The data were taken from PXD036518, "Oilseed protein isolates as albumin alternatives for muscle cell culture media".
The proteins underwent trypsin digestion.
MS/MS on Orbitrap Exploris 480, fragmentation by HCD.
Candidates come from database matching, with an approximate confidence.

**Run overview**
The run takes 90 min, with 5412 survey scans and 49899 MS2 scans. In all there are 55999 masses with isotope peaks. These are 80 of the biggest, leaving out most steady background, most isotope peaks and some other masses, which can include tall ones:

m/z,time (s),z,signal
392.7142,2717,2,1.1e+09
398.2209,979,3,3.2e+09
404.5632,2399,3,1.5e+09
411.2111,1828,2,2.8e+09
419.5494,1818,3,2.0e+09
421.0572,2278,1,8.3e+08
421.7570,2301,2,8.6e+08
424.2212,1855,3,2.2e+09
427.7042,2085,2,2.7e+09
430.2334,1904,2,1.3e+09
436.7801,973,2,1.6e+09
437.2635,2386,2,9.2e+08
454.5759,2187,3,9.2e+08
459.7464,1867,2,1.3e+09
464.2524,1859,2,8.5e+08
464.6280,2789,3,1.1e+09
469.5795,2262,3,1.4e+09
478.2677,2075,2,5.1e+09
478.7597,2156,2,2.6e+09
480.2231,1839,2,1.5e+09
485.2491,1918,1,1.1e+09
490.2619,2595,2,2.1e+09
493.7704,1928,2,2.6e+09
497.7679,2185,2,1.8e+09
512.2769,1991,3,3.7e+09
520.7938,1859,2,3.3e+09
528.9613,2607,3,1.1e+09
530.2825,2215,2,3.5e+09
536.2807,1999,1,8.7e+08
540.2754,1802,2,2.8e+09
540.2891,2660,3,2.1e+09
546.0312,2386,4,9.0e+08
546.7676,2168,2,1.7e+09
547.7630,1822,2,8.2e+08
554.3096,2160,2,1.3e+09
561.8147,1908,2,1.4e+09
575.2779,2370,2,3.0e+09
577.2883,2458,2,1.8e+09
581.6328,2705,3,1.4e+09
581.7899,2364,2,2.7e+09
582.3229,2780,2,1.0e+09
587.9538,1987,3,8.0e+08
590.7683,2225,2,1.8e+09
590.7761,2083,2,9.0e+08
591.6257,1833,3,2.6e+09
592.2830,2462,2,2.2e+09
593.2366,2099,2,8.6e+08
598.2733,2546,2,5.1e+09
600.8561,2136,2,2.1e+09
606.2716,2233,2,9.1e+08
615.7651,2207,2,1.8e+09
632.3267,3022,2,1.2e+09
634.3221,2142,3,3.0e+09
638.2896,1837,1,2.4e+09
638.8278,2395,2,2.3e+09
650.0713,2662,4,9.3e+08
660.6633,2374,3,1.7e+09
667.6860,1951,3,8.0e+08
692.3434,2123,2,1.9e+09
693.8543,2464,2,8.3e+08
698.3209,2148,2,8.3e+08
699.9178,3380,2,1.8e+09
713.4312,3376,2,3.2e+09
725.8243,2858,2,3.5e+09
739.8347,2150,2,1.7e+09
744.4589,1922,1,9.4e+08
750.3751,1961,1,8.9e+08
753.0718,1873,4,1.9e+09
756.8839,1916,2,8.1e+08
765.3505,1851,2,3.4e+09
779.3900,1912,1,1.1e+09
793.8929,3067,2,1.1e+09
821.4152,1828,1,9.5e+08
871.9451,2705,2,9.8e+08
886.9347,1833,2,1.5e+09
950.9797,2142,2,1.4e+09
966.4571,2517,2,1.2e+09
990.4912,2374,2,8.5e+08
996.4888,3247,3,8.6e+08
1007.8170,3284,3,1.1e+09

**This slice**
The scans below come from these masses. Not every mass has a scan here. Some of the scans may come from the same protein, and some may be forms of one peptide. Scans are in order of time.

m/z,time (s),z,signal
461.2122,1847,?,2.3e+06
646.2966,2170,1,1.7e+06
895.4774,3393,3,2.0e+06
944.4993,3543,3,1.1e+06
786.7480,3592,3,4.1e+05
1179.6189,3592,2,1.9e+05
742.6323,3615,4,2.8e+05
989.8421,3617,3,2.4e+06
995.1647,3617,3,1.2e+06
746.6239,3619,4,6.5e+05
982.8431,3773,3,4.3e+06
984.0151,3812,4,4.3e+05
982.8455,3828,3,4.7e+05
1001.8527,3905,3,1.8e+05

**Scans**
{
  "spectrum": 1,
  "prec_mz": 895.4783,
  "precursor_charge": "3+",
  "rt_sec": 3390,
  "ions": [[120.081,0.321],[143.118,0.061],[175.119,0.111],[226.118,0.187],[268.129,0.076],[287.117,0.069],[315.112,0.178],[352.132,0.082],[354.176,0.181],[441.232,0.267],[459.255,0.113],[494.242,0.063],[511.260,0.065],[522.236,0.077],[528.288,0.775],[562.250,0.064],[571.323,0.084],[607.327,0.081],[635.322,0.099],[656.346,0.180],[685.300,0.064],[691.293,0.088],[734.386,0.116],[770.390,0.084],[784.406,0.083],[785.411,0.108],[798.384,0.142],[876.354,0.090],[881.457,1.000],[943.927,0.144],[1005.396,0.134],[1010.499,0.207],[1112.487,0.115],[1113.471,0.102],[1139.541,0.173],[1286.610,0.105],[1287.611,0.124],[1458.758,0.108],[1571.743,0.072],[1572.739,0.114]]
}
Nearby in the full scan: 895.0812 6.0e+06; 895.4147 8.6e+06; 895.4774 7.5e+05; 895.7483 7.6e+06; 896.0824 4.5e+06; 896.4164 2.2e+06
Best match: LAGSKDNVISQIPSQVQELAFPGSAK
Certainty: 0.45
Other candidates: another sequence or form (confidence 0.55)
Marked peaks:
  881.457 b_9-NH3
  120.081 imm F
  441.232 b_9-NH3^2+
  459.255 y_5
  1458.758 y_14
  785.411 b_8

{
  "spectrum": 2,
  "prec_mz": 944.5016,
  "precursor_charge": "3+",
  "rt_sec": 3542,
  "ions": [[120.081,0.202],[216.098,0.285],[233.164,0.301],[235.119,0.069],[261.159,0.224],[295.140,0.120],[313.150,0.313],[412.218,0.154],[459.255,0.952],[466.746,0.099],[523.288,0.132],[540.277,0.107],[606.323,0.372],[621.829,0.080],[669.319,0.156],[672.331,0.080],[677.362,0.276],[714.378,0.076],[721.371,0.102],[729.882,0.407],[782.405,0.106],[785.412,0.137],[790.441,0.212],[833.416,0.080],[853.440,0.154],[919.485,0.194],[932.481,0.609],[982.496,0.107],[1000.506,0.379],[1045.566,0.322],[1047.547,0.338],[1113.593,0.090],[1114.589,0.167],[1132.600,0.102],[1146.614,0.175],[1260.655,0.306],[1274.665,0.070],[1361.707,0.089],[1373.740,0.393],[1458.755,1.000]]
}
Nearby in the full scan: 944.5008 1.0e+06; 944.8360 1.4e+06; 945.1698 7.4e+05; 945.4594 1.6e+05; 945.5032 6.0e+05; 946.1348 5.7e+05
Best match: FLAGSKDNVISQIPSQVQELAFPGSAK
Certainty: 0.99
Marked peaks:
  1458.755 y_14
  459.255 y_5
  932.481 b_9
  729.882 y_14^2+
  1373.740 b_13
  606.323 y_6
  1047.547 y_10
  1045.566 b_10
  313.150 internal-PSQ
  1260.655 b_12
  233.164 a_2
  216.098 internal-SQ
  677.362 y_7
  261.159 b_2
  790.441 y_8
  120.081 imm F
  919.485 y_9
  1146.614 y_11
  1114.589 y_21^2+
  669.319 internal-PSQVQE
  412.218 internal-PSQV
  523.288 b_10^2+
  295.140 internal-PSQ-H2O
  540.277 internal-PSQVQ
  721.371 y_14-NH3^2+
  1132.600 b_11
  466.746 b_9^2+
  1113.593 b_21^2+
  1361.707 y_13
  621.829 b_12-H2O^2+
  833.416 b_8
  1274.665 y_12

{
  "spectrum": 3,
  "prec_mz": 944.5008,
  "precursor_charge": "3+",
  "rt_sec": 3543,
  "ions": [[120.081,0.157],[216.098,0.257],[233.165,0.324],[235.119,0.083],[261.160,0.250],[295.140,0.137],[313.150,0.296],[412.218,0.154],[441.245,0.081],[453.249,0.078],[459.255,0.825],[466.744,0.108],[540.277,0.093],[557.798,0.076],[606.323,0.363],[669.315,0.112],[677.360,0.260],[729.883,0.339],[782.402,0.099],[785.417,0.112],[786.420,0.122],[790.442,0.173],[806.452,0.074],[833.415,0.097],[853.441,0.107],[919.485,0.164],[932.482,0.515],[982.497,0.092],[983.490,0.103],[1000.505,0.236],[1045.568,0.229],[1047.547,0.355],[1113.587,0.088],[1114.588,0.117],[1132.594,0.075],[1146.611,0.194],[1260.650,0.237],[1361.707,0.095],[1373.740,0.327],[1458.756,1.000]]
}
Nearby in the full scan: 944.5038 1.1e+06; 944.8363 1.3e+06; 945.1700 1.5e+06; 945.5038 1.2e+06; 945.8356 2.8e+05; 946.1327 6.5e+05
The same precursor as scan 2 and at about the same time. Shared peaks include that scan's y_8, y_9, y_10, y_11, y_13, y_14, y_14^2+ and y_21^2+.
Best match: FLAGSKDNVISQIPSQVQELAFPGSAK
Certainty: 0.99
Marked peaks:
  1458.756 y_14
  459.255 y_5
  932.482 b_9
  606.323 y_6
  1047.547 y_10
  729.883 y_14^2+
  1373.740 b_13
  233.165 a_2
  313.150 internal-PSQ
  677.360 y_7
  216.098 internal-SQ
  261.160 b_2
  1260.650 b_12
  1045.568 b_10
  1146.611 y_11
  790.442 y_8
  919.485 y_9
  120.081 imm F
  412.218 internal-PSQV
  295.140 internal-PSQ-H2O
  786.420 y_15^2+
  1114.588 y_21^2+
  669.315 internal-PSQVQE
  466.744 b_9^2+
  833.415 b_8
  1361.707 y_13
  540.277 internal-PSQVQ
  1113.587 b_21^2+
  441.245 y_5-H2O
  557.798 b_11-H2O^2+
  1132.594 b_11

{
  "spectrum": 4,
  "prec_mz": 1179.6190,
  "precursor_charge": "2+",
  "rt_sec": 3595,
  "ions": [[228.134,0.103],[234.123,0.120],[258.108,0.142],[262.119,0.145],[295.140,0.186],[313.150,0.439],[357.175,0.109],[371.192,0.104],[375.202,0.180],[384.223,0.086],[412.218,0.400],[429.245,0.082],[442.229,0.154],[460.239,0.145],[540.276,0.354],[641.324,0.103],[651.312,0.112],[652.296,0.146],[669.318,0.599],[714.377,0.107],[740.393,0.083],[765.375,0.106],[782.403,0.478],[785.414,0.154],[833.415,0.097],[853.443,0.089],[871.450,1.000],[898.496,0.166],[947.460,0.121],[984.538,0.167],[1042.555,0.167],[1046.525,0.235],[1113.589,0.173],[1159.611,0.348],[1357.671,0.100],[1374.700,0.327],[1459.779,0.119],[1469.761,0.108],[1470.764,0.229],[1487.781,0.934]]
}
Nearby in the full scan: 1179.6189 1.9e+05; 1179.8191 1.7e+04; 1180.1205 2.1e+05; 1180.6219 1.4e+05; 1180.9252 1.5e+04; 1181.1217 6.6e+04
Best match: NFLAGSKDNVISQIPSQVQELA
Certainty: 0.90
Marked peaks:
  871.450 y_8
  1487.781 b_14
  669.318 internal-PSQVQE
  313.150 internal-PSQ
  412.218 internal-PSQV
  540.276 internal-PSQVQ
  1159.611 b_11
  1374.700 b_13
  1046.525 b_10
  1470.764 b_14-NH3
  295.140 internal-PSQ-H2O
  375.202 b_3
  1113.589 y_21-H2O^2+
  984.538 y_9
  442.229 y_4-H2O
  262.119 b_2
  460.239 y_4
  258.108 internal-QE
  947.460 b_9
  234.123 a_2
  357.175 internal-VQE
  1469.761 b_14-H2O
  371.192 internal-QEL
  228.134 internal-QV
  1357.671 b_13-NH3
  833.415 b_8
  853.443 y_8-H2O

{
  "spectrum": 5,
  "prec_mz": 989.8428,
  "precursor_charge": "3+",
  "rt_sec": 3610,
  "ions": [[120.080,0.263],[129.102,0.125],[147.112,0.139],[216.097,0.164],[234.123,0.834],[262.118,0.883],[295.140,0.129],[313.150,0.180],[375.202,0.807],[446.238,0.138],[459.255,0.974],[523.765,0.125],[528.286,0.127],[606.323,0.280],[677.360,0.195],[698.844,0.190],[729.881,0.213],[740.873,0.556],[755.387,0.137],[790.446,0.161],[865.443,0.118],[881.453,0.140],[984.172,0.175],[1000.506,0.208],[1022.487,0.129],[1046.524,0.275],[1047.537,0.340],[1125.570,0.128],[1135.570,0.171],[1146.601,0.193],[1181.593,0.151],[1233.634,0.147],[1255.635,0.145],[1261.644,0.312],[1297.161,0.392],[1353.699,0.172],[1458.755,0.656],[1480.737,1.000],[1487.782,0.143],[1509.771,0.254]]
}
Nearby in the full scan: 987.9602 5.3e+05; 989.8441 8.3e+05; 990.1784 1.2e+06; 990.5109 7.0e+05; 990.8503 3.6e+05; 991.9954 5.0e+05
Best match: unknown

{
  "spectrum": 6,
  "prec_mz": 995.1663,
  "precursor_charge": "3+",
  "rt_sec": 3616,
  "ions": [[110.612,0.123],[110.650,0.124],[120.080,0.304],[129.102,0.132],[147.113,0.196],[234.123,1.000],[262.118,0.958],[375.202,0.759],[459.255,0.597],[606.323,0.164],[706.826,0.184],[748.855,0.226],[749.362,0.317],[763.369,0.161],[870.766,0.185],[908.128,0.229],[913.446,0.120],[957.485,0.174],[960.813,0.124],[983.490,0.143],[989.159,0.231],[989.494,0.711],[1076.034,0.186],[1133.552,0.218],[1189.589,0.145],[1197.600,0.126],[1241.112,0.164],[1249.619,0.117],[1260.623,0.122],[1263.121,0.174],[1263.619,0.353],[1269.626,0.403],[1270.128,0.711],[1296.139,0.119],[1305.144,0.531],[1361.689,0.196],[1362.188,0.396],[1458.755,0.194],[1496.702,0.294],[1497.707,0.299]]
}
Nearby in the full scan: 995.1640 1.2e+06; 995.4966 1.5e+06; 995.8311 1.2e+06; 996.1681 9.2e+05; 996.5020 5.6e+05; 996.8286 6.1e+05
Best match: NFLAGSKDNVISQIPSQVQELAFPGSAK and a calcium ion in place of two protons (+37.947 Da), position not fixed by the fragments
Certainty: 0.40
Other candidates: another sequence or form (confidence 0.60)
Marked peaks:
  234.123 a_2
  262.118 b_2
  375.202 b_3
  989.494 precursor-NH3^3+
  1270.128 y_24^2+ isotope
  459.255 y_5
  1305.144 y_25^2+
  1269.626 y_24^2+
  1362.188 y_26^2+ isotope
  1263.619 b_23^2+ isotope
  749.362 y_14^2+ isotope
  120.080 imm F
  1497.707 y_14 isotope
  1496.702 y_14
  989.159 precursor-H2O^3+
  908.128 y_26^3+
  748.855 y_14^2+
  1133.552 y_21^2+
  147.113 y_1
  1361.689 y_26^2+
  1076.034 y_20^2+
  1263.121 b_23^2+
  1241.112 y_23^2+
  606.323 y_6
  1189.589 b_22^2+
  129.102 y_1-H2O
  1197.600 y_22^2+
  1260.623 y_24-H2O^2+
  1296.139 y_25-H2O^2+

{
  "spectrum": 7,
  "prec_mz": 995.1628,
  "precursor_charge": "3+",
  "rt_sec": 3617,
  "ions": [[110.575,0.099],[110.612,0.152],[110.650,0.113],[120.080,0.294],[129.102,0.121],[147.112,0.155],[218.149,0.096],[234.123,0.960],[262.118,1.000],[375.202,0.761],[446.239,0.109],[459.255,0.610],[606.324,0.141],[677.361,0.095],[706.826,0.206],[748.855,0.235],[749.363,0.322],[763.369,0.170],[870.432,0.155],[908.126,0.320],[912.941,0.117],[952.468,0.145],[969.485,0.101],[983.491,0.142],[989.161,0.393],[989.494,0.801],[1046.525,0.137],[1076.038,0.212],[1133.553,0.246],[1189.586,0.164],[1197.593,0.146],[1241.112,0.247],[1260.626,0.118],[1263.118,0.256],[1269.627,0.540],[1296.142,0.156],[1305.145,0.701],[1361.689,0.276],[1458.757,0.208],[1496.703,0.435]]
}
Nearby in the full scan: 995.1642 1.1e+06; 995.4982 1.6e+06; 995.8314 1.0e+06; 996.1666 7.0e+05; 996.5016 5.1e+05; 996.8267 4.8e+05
Against scan 2, the neutral mass is about 151.98 Da heavier. Shared peaks include scan 2's y_5, y_6 and y_7. Moved by the same mass, divided by the ion's charge: that scan's b_21^2+ to 1189.586 (b_22^2+ here).
Best match: NFLAGSKDNVISQIPSQVQELAFPGSAK with a calcium ion in place of two protons (+37.947 Da) (unlocalised)
Certainty: 0.90
Marked peaks:
  262.118 b_2
  234.123 a_2
  989.494 precursor-NH3^3+
  375.202 b_3
  1305.145 y_25^2+
  459.255 y_5
  1269.627 y_24^2+
  1496.703 y_14
  989.161 precursor-H2O^3+
  749.363 y_14^2+ isotope
  908.126 y_26^3+
  120.080 imm F
  1361.689 y_26^2+
  1263.118 b_23^2+
  1241.112 y_23^2+
  1133.553 y_21^2+
  748.855 y_14^2+
  1076.038 y_20^2+
  1189.586 b_22^2+
  1296.142 y_25-H2O^2+
  147.112 y_1
  870.432 y_25^3+
  1197.593 y_22^2+
  606.324 y_6
  1046.525 b_10
  129.102 y_1-H2O
  1260.626 y_24-H2O^2+
  912.941 y_17^2+
  446.239 b_4
  969.485 y_18^2+
  218.149 y_2
  677.361 y_7

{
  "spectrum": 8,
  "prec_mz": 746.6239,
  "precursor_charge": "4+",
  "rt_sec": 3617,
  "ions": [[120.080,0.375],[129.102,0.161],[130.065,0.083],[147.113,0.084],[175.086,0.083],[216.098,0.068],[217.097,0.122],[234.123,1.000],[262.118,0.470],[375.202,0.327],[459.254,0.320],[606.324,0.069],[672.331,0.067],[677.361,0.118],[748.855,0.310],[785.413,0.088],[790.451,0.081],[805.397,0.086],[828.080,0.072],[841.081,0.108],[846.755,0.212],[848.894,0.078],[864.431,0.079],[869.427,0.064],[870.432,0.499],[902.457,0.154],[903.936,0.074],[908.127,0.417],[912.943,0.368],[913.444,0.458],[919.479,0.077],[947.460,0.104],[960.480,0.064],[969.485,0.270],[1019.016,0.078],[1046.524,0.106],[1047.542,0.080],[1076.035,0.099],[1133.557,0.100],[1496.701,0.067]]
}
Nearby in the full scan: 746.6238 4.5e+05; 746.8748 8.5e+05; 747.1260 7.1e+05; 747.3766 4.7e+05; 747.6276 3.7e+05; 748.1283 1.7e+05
Same neutral mass and time as scan 7, whose y_14, y_14^2+, y_17^2+, y_18^2+, y_20^2+, y_21^2+, y_25^3+ and y_26^3+ are here too. So this is probably the same peptide, though this scan can't settle it alone.
Best match: unknown

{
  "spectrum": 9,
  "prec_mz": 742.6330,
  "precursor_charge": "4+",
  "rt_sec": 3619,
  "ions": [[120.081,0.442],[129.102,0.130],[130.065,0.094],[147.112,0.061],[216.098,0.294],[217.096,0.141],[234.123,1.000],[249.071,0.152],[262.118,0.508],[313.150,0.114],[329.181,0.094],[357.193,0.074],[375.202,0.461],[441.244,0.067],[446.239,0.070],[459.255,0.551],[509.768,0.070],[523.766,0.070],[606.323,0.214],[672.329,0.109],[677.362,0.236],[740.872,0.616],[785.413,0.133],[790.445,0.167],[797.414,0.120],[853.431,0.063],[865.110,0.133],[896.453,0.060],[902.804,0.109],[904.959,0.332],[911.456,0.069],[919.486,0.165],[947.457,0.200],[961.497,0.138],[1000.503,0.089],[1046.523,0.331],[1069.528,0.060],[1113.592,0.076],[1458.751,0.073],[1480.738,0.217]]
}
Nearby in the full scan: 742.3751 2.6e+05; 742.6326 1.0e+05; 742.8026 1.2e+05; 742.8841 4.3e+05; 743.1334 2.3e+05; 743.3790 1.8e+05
Relative to scan 7, the neutral mass is about 15.96 Da lighter. Recurring here: scan 7's b_2, b_3, b_4, b_10, y_1, y_5, y_6 and y_7. Moved by the same mass, divided by the ion's charge: that scan's y_14 to 1480.738, y_14^2+ to 740.872, y_17^2+ to 904.959, y_18^2+ to 961.497, y_25^3+ to 865.110.
Best match: NFLAGSKDNVISQIPSQVQELAFPGSAK with a sodium ion in place of a proton (+21.982 Da); the site is not settled
Certainty: 0.90
Marked peaks:
  234.123 a_2
  740.872 y_14^2+
  459.255 y_5
  262.118 b_2
  375.202 b_3
  120.081 imm F
  904.959 y_17^2+
  1046.523 b_10
  216.098 internal-SQ
  677.362 y_7
  1480.738 y_14
  606.323 y_6
  947.457 b_9
  790.445 y_8
  961.497 y_18^2+
  865.110 y_25^3+
  129.102 y_1-H2O
  797.414 y_15^2+
  313.150 internal-PSQ
  902.804 y_26^3+
  329.181 internal-ISQ
  357.193 b_3-H2O
  446.239 b_4
  523.766 b_10^2+
  441.244 y_5-H2O
  147.112 y_1
  1069.528 y_10
  896.453 y_17-NH3^2+

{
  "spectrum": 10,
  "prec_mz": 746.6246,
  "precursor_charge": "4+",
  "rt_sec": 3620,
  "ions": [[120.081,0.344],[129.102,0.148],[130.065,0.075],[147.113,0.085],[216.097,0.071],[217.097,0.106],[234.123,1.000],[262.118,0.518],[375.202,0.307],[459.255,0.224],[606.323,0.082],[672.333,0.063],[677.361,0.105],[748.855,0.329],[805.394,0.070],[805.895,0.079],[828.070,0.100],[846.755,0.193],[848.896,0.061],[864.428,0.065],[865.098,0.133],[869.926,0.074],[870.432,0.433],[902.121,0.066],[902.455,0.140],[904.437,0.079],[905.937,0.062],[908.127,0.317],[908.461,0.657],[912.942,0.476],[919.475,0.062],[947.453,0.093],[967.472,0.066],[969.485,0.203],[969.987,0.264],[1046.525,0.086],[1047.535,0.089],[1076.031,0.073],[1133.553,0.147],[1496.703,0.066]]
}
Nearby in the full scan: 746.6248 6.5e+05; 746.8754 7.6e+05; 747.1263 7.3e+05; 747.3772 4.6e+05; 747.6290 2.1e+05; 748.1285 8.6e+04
Same neutral mass and time as scan 7, whose y_14, y_14^2+, y_17^2+, y_18^2+, y_20^2+, y_21^2+, y_25^3+ and y_26^3+ recur. So this is probably the same peptide, although on its own this scan gives no match.
Best match: unassigned

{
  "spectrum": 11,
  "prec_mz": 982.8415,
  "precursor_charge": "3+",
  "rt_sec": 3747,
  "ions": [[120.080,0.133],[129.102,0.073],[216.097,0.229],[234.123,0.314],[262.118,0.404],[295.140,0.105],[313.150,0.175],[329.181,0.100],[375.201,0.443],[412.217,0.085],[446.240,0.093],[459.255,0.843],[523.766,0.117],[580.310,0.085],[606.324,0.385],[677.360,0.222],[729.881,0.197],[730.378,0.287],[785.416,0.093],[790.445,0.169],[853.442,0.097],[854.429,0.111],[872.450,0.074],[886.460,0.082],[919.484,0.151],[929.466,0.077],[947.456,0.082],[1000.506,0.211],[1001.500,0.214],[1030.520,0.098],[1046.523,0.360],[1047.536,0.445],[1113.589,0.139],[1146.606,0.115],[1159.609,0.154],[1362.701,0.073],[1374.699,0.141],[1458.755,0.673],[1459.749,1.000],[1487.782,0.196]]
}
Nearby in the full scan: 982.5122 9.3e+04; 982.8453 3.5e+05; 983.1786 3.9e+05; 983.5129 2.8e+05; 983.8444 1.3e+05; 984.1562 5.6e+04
Relative to scan 9, the neutral mass is about 21.00 Da lighter. Recurring here: scan 9's b_4, b_9, b_10, b_10^2+, y_5, y_6, y_7 and y_8. Moved by the same mass, divided by the ion's charge: scan 9's y_14 to 1459.749, y_14^2+ to 730.378.
Best match: NFLAGSKDNVISQIPSQ(+0.98)VQELAFPGSAK
Certainty: 0.80
Other candidates: NFLAGSKDNVISQIPSQVQELAFPGSAK at M+1 (confidence 0.15)
The extra dalton could be deamidation or an isotope peak.
Marked peaks for the leading candidate:
  1459.749 y_14
  459.255 y_5
  1047.536 y_10
  375.201 b_3
  262.118 b_2
  606.324 y_6
  1046.523 b_10
  234.123 a_2
  730.378 y_14^2+
  216.097 internal-SQ
  677.360 y_7
  1487.782 b_14
  313.150 internal-PGSA
  790.445 y_8
  1159.609 b_11
  919.484 y_9
  1374.699 b_13
  120.080 imm F
  523.766 b_10^2+
  1146.606 y_11
  329.181 internal-ISQ
  1030.520 y_10-NH3
  446.240 b_4
  580.310 b_11^2+
  947.456 b_9
  129.102 y_1-H2O

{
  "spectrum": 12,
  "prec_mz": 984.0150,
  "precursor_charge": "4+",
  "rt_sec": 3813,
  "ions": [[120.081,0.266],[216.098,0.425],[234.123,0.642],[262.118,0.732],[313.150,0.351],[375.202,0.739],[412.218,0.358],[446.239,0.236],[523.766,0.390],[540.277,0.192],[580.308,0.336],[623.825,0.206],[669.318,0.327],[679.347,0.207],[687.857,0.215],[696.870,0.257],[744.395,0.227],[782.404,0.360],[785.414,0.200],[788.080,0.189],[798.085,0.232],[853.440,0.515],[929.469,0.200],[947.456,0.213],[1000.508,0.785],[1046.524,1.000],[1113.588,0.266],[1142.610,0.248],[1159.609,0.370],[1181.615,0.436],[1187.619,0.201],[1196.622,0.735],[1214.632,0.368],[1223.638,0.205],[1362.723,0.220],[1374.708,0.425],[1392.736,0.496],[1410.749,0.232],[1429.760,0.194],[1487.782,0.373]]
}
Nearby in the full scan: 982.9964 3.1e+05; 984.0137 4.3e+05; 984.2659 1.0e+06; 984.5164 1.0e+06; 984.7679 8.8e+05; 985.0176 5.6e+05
Best match: NFLAGSKDNVISQIPSQVQELAFPGSAK(+162.05)DIENLIK
Certainty: 0.35
Other candidates: another sequence or form (confidence 0.65)
Marked peaks:
  1046.524 b_10
  375.202 b_3
  262.118 b_2
  234.123 a_2
  216.098 internal-SQ
  1374.708 b_13
  523.766 b_10^2+
  1487.782 b_14
  1159.609 b_11
  1214.632 y_21-H2O^2+
  412.218 internal-PSQV
  313.150 internal-PSQ
  580.308 b_11^2+
  669.318 internal-PSQVQE
  120.081 imm F
  446.239 b_4
  744.395 b_14^2+
  687.857 b_13^2+
  947.456 b_9
  679.347 b_13-NH3^2+
  623.825 b_12^2+
  1223.638 y_21^2+
  540.277 internal-PSQVQ

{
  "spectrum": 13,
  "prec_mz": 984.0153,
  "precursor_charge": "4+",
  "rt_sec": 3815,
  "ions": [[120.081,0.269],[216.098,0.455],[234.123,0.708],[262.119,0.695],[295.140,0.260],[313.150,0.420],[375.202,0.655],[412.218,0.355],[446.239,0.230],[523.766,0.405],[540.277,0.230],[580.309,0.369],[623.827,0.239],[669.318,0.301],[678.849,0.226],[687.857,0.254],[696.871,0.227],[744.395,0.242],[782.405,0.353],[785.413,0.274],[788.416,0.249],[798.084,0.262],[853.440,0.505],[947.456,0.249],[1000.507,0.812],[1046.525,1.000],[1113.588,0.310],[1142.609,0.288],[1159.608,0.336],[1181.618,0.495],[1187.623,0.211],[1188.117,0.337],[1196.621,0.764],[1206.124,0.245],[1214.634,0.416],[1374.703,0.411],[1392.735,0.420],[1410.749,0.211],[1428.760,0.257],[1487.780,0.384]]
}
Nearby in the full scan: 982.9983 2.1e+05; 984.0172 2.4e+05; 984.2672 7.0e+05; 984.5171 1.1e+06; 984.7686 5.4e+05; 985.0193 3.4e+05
Best match: NFLAGSKDNVISQIPSQVQELAFPGSAK(+162.05)DIENLIK
Certainty: 0.35
Other candidates: another sequence or form (confidence 0.65)
Marked peaks:
  1046.525 b_10
  234.123 a_2
  262.119 b_2
  375.202 b_3
  216.098 internal-SQ
  313.150 internal-PSQ
  1214.634 y_21-H2O^2+
  1374.703 b_13
  523.766 b_10^2+
  1487.780 b_14
  580.309 b_11^2+
  412.218 internal-PSQV
  1159.608 b_11
  669.318 internal-PSQVQE
  120.081 imm F
  295.140 internal-PSQ-H2O
  1428.760 y_12-H2O
  687.857 b_13^2+
  788.416 y_13-H2O^2+
  947.456 b_9
  744.395 b_14^2+
  623.827 b_12^2+
  446.239 b_4
  540.277 internal-PSQVQ
  678.849 b_13-H2O^2+

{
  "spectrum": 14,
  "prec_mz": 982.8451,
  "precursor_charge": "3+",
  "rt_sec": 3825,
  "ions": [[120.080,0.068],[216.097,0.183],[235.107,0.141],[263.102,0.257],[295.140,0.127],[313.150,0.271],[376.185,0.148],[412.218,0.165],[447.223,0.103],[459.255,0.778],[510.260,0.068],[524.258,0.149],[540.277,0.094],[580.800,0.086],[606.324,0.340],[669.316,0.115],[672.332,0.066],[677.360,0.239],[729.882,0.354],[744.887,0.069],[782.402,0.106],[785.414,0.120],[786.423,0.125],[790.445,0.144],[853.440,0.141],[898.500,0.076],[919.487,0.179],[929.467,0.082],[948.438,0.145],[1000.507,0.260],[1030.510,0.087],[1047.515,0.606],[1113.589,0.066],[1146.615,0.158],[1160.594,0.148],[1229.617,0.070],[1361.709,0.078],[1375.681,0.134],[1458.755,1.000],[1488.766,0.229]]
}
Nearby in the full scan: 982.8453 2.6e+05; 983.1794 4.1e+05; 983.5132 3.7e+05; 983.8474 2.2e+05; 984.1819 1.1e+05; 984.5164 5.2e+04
Against scan 9, this peptide measures about 20.99 Da lighter. Recurring here: that scan's y_5, y_6, y_7 and y_8.
Best match: N(+0.98)FLAGSKDNVISQIPSQVQELAFPGSAK
Certainty: 0.98
Marked peaks:
  1458.755 y_14
  459.255 y_5
  1047.515 b_10
  729.882 y_14^2+
  606.324 y_6
  313.150 internal-PSQ
  263.102 b_2
  677.360 y_7
  1488.766 b_14
  216.097 internal-SQ
  919.487 y_9
  412.218 internal-PSQV
  1146.615 y_11
  524.258 b_10^2+
  376.185 b_3
  1160.594 b_11
  948.438 b_9
  790.445 y_8
  235.107 a_2
  1375.681 b_13
  295.140 internal-PSQ-H2O
  786.423 y_15^2+
  669.316 internal-PSQVQE
  447.223 b_4
  540.277 internal-PSQVQ
  1030.510 y_10-NH3
  580.800 b_11^2+
  1361.709 y_13
  1229.617 b_12-H2O
  744.887 b_14^2+
  120.080 imm F

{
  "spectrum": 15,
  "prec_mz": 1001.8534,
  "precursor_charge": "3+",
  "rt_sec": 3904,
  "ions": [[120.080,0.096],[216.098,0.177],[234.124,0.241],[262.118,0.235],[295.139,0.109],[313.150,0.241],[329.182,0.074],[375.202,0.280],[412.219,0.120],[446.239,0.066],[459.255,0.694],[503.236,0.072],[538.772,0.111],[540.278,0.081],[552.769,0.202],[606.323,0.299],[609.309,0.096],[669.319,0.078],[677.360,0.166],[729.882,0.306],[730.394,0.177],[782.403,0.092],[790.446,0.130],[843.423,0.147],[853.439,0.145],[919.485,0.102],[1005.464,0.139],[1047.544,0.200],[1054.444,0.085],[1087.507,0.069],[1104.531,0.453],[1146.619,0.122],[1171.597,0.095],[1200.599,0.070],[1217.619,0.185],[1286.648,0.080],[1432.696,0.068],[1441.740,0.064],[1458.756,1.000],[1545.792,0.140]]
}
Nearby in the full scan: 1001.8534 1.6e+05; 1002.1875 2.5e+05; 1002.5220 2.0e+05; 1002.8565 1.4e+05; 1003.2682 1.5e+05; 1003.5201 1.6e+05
Relative to scan 7, the neutral mass is about 20.07 Da heavier. Recurring here: scan 7's b_2, b_3, b_4, y_5, y_6 and y_7.
Best match: NFLAGSK(+58.01)DNVISQIPSQVQELAFPGSAK
Certainty: 0.70
Other candidates: another sequence or form (confidence 0.30)
Marked peaks:
  1458.756 y_14
  459.255 y_5
  1104.531 b_10
  729.882 y_14^2+
  606.323 y_6
  375.202 b_3
  234.124 a_2
  313.150 internal-PSQ
  262.118 b_2
  552.769 b_10^2+
  1047.544 y_10
  1217.619 b_11
  216.098 internal-SQ
  677.360 y_7
  1545.792 b_14
  1005.464 b_9
  790.446 y_8
  1146.619 y_11
  412.219 internal-PSQV
  295.139 internal-PSQ-H2O
  919.485 y_9
  120.080 imm F
  609.309 b_11^2+
  540.278 internal-PSQVQ
  669.319 internal-PSQVQE
  329.182 internal-ISQ
  503.236 b_9^2+
  1087.507 b_10-NH3
  1432.696 b_13
  446.239 b_4
  1441.740 y_14-NH3

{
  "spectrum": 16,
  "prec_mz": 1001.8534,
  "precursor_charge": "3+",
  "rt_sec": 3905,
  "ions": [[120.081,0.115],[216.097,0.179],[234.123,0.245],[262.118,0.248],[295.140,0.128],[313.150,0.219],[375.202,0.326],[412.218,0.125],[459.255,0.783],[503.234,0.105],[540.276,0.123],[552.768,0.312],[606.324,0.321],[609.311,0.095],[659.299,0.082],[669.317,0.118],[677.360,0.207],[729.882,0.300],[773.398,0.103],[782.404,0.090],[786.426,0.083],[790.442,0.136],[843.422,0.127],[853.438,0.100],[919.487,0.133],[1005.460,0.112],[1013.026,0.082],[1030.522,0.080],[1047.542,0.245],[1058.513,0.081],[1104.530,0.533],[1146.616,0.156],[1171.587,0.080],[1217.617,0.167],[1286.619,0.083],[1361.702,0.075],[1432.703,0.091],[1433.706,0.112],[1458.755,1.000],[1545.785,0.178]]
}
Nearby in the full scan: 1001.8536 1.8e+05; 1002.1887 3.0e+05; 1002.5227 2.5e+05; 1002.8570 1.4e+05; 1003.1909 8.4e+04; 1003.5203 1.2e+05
Compared with scan 7, the neutral mass is about 20.07 Da heavier. The peaks in common include that scan's b_2, b_3, y_5, y_6 and y_7.
Best match: NFLAGSK(+58.01)DNVISQIPSQVQELAFPGSAK
Certainty: 0.70
Other candidates: another sequence or form (confidence 0.30)
Marked peaks:
  1458.755 y_14
  459.255 y_5
  1104.530 b_10
  375.202 b_3
  606.324 y_6
  552.768 b_10^2+
  729.882 y_14^2+
  262.118 b_2
  1047.542 y_10
  234.123 a_2
  313.150 internal-PSQ
  677.360 y_7
  216.097 internal-SQ
  1545.785 b_14
  1217.617 b_11
  1146.616 y_11
  790.442 y_8
  919.487 y_9
  295.140 internal-PSQ-H2O
  412.218 internal-PSQV
  540.276 internal-PSQVQ
  669.317 internal-PSQVQE
  120.081 imm F
  1005.460 b_9
  1433.706 b_13 isotope
  503.234 b_9^2+
  773.398 b_14^2+
  609.311 b_11^2+
  1432.703 b_13
  786.426 y_15^2+
  1030.522 y_10-NH3
  1361.702 y_13

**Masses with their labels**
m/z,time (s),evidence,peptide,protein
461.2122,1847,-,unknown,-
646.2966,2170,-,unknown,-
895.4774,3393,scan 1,LAGSKDNVISQIPSQVQELAFPGSAK (only a guess),"CG-1, if the peptide is right"
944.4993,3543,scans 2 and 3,FLAGSKDNVISQIPSQVQELAFPGSAK,CG-1
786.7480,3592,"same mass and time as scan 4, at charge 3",NFLAGSKDNVISQIPSQVQELA,CG-1
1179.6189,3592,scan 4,NFLAGSKDNVISQIPSQVQELA,CG-1
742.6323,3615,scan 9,"NFLAGSKDNVISQIPSQVQELAFPGSAK plus a sodium ion in place of a proton (+21.982 Da), site not determined",CG-1
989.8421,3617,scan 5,unknown,-
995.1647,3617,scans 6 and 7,NFLAGSKDNVISQIPSQVQELAFPGSAK + a calcium ion in place of two protons (+37.947 Da) (site open),CG-1
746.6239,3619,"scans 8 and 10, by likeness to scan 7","NFLAGSKDNVISQIPSQVQELAFPGSAK plus a calcium ion in place of two protons (+37.947 Da), site not determined",CG-1
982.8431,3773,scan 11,NFLAGSKDNVISQIPSQ(+0.98)VQELAFPGSAK (uncertain),CG-1
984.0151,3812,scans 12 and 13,NFLAGSKDNVISQIPSQVQELAFPGSAK(+162.05)DIENLIK (only a guess),"CG-1, if the peptide is right"
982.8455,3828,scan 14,N(+0.98)FLAGSKDNVISQIPSQVQELAFPGSAK,CG-1
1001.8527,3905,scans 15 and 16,NFLAGSK(+58.01)DNVISQIPSQVQELAFPGSAK (uncertain),"CG-1, if the peptide is right"

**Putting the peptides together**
- Scans 2, 3, 4, 7, 9, 11 and 14: 3 peptides of Beta-conglycinin alpha' subunit (CG-1, P11827). These scans cover residues 553-580 of its 621 residues. Scans 1, 6, 12, 13, 15 and 16 may belong here too.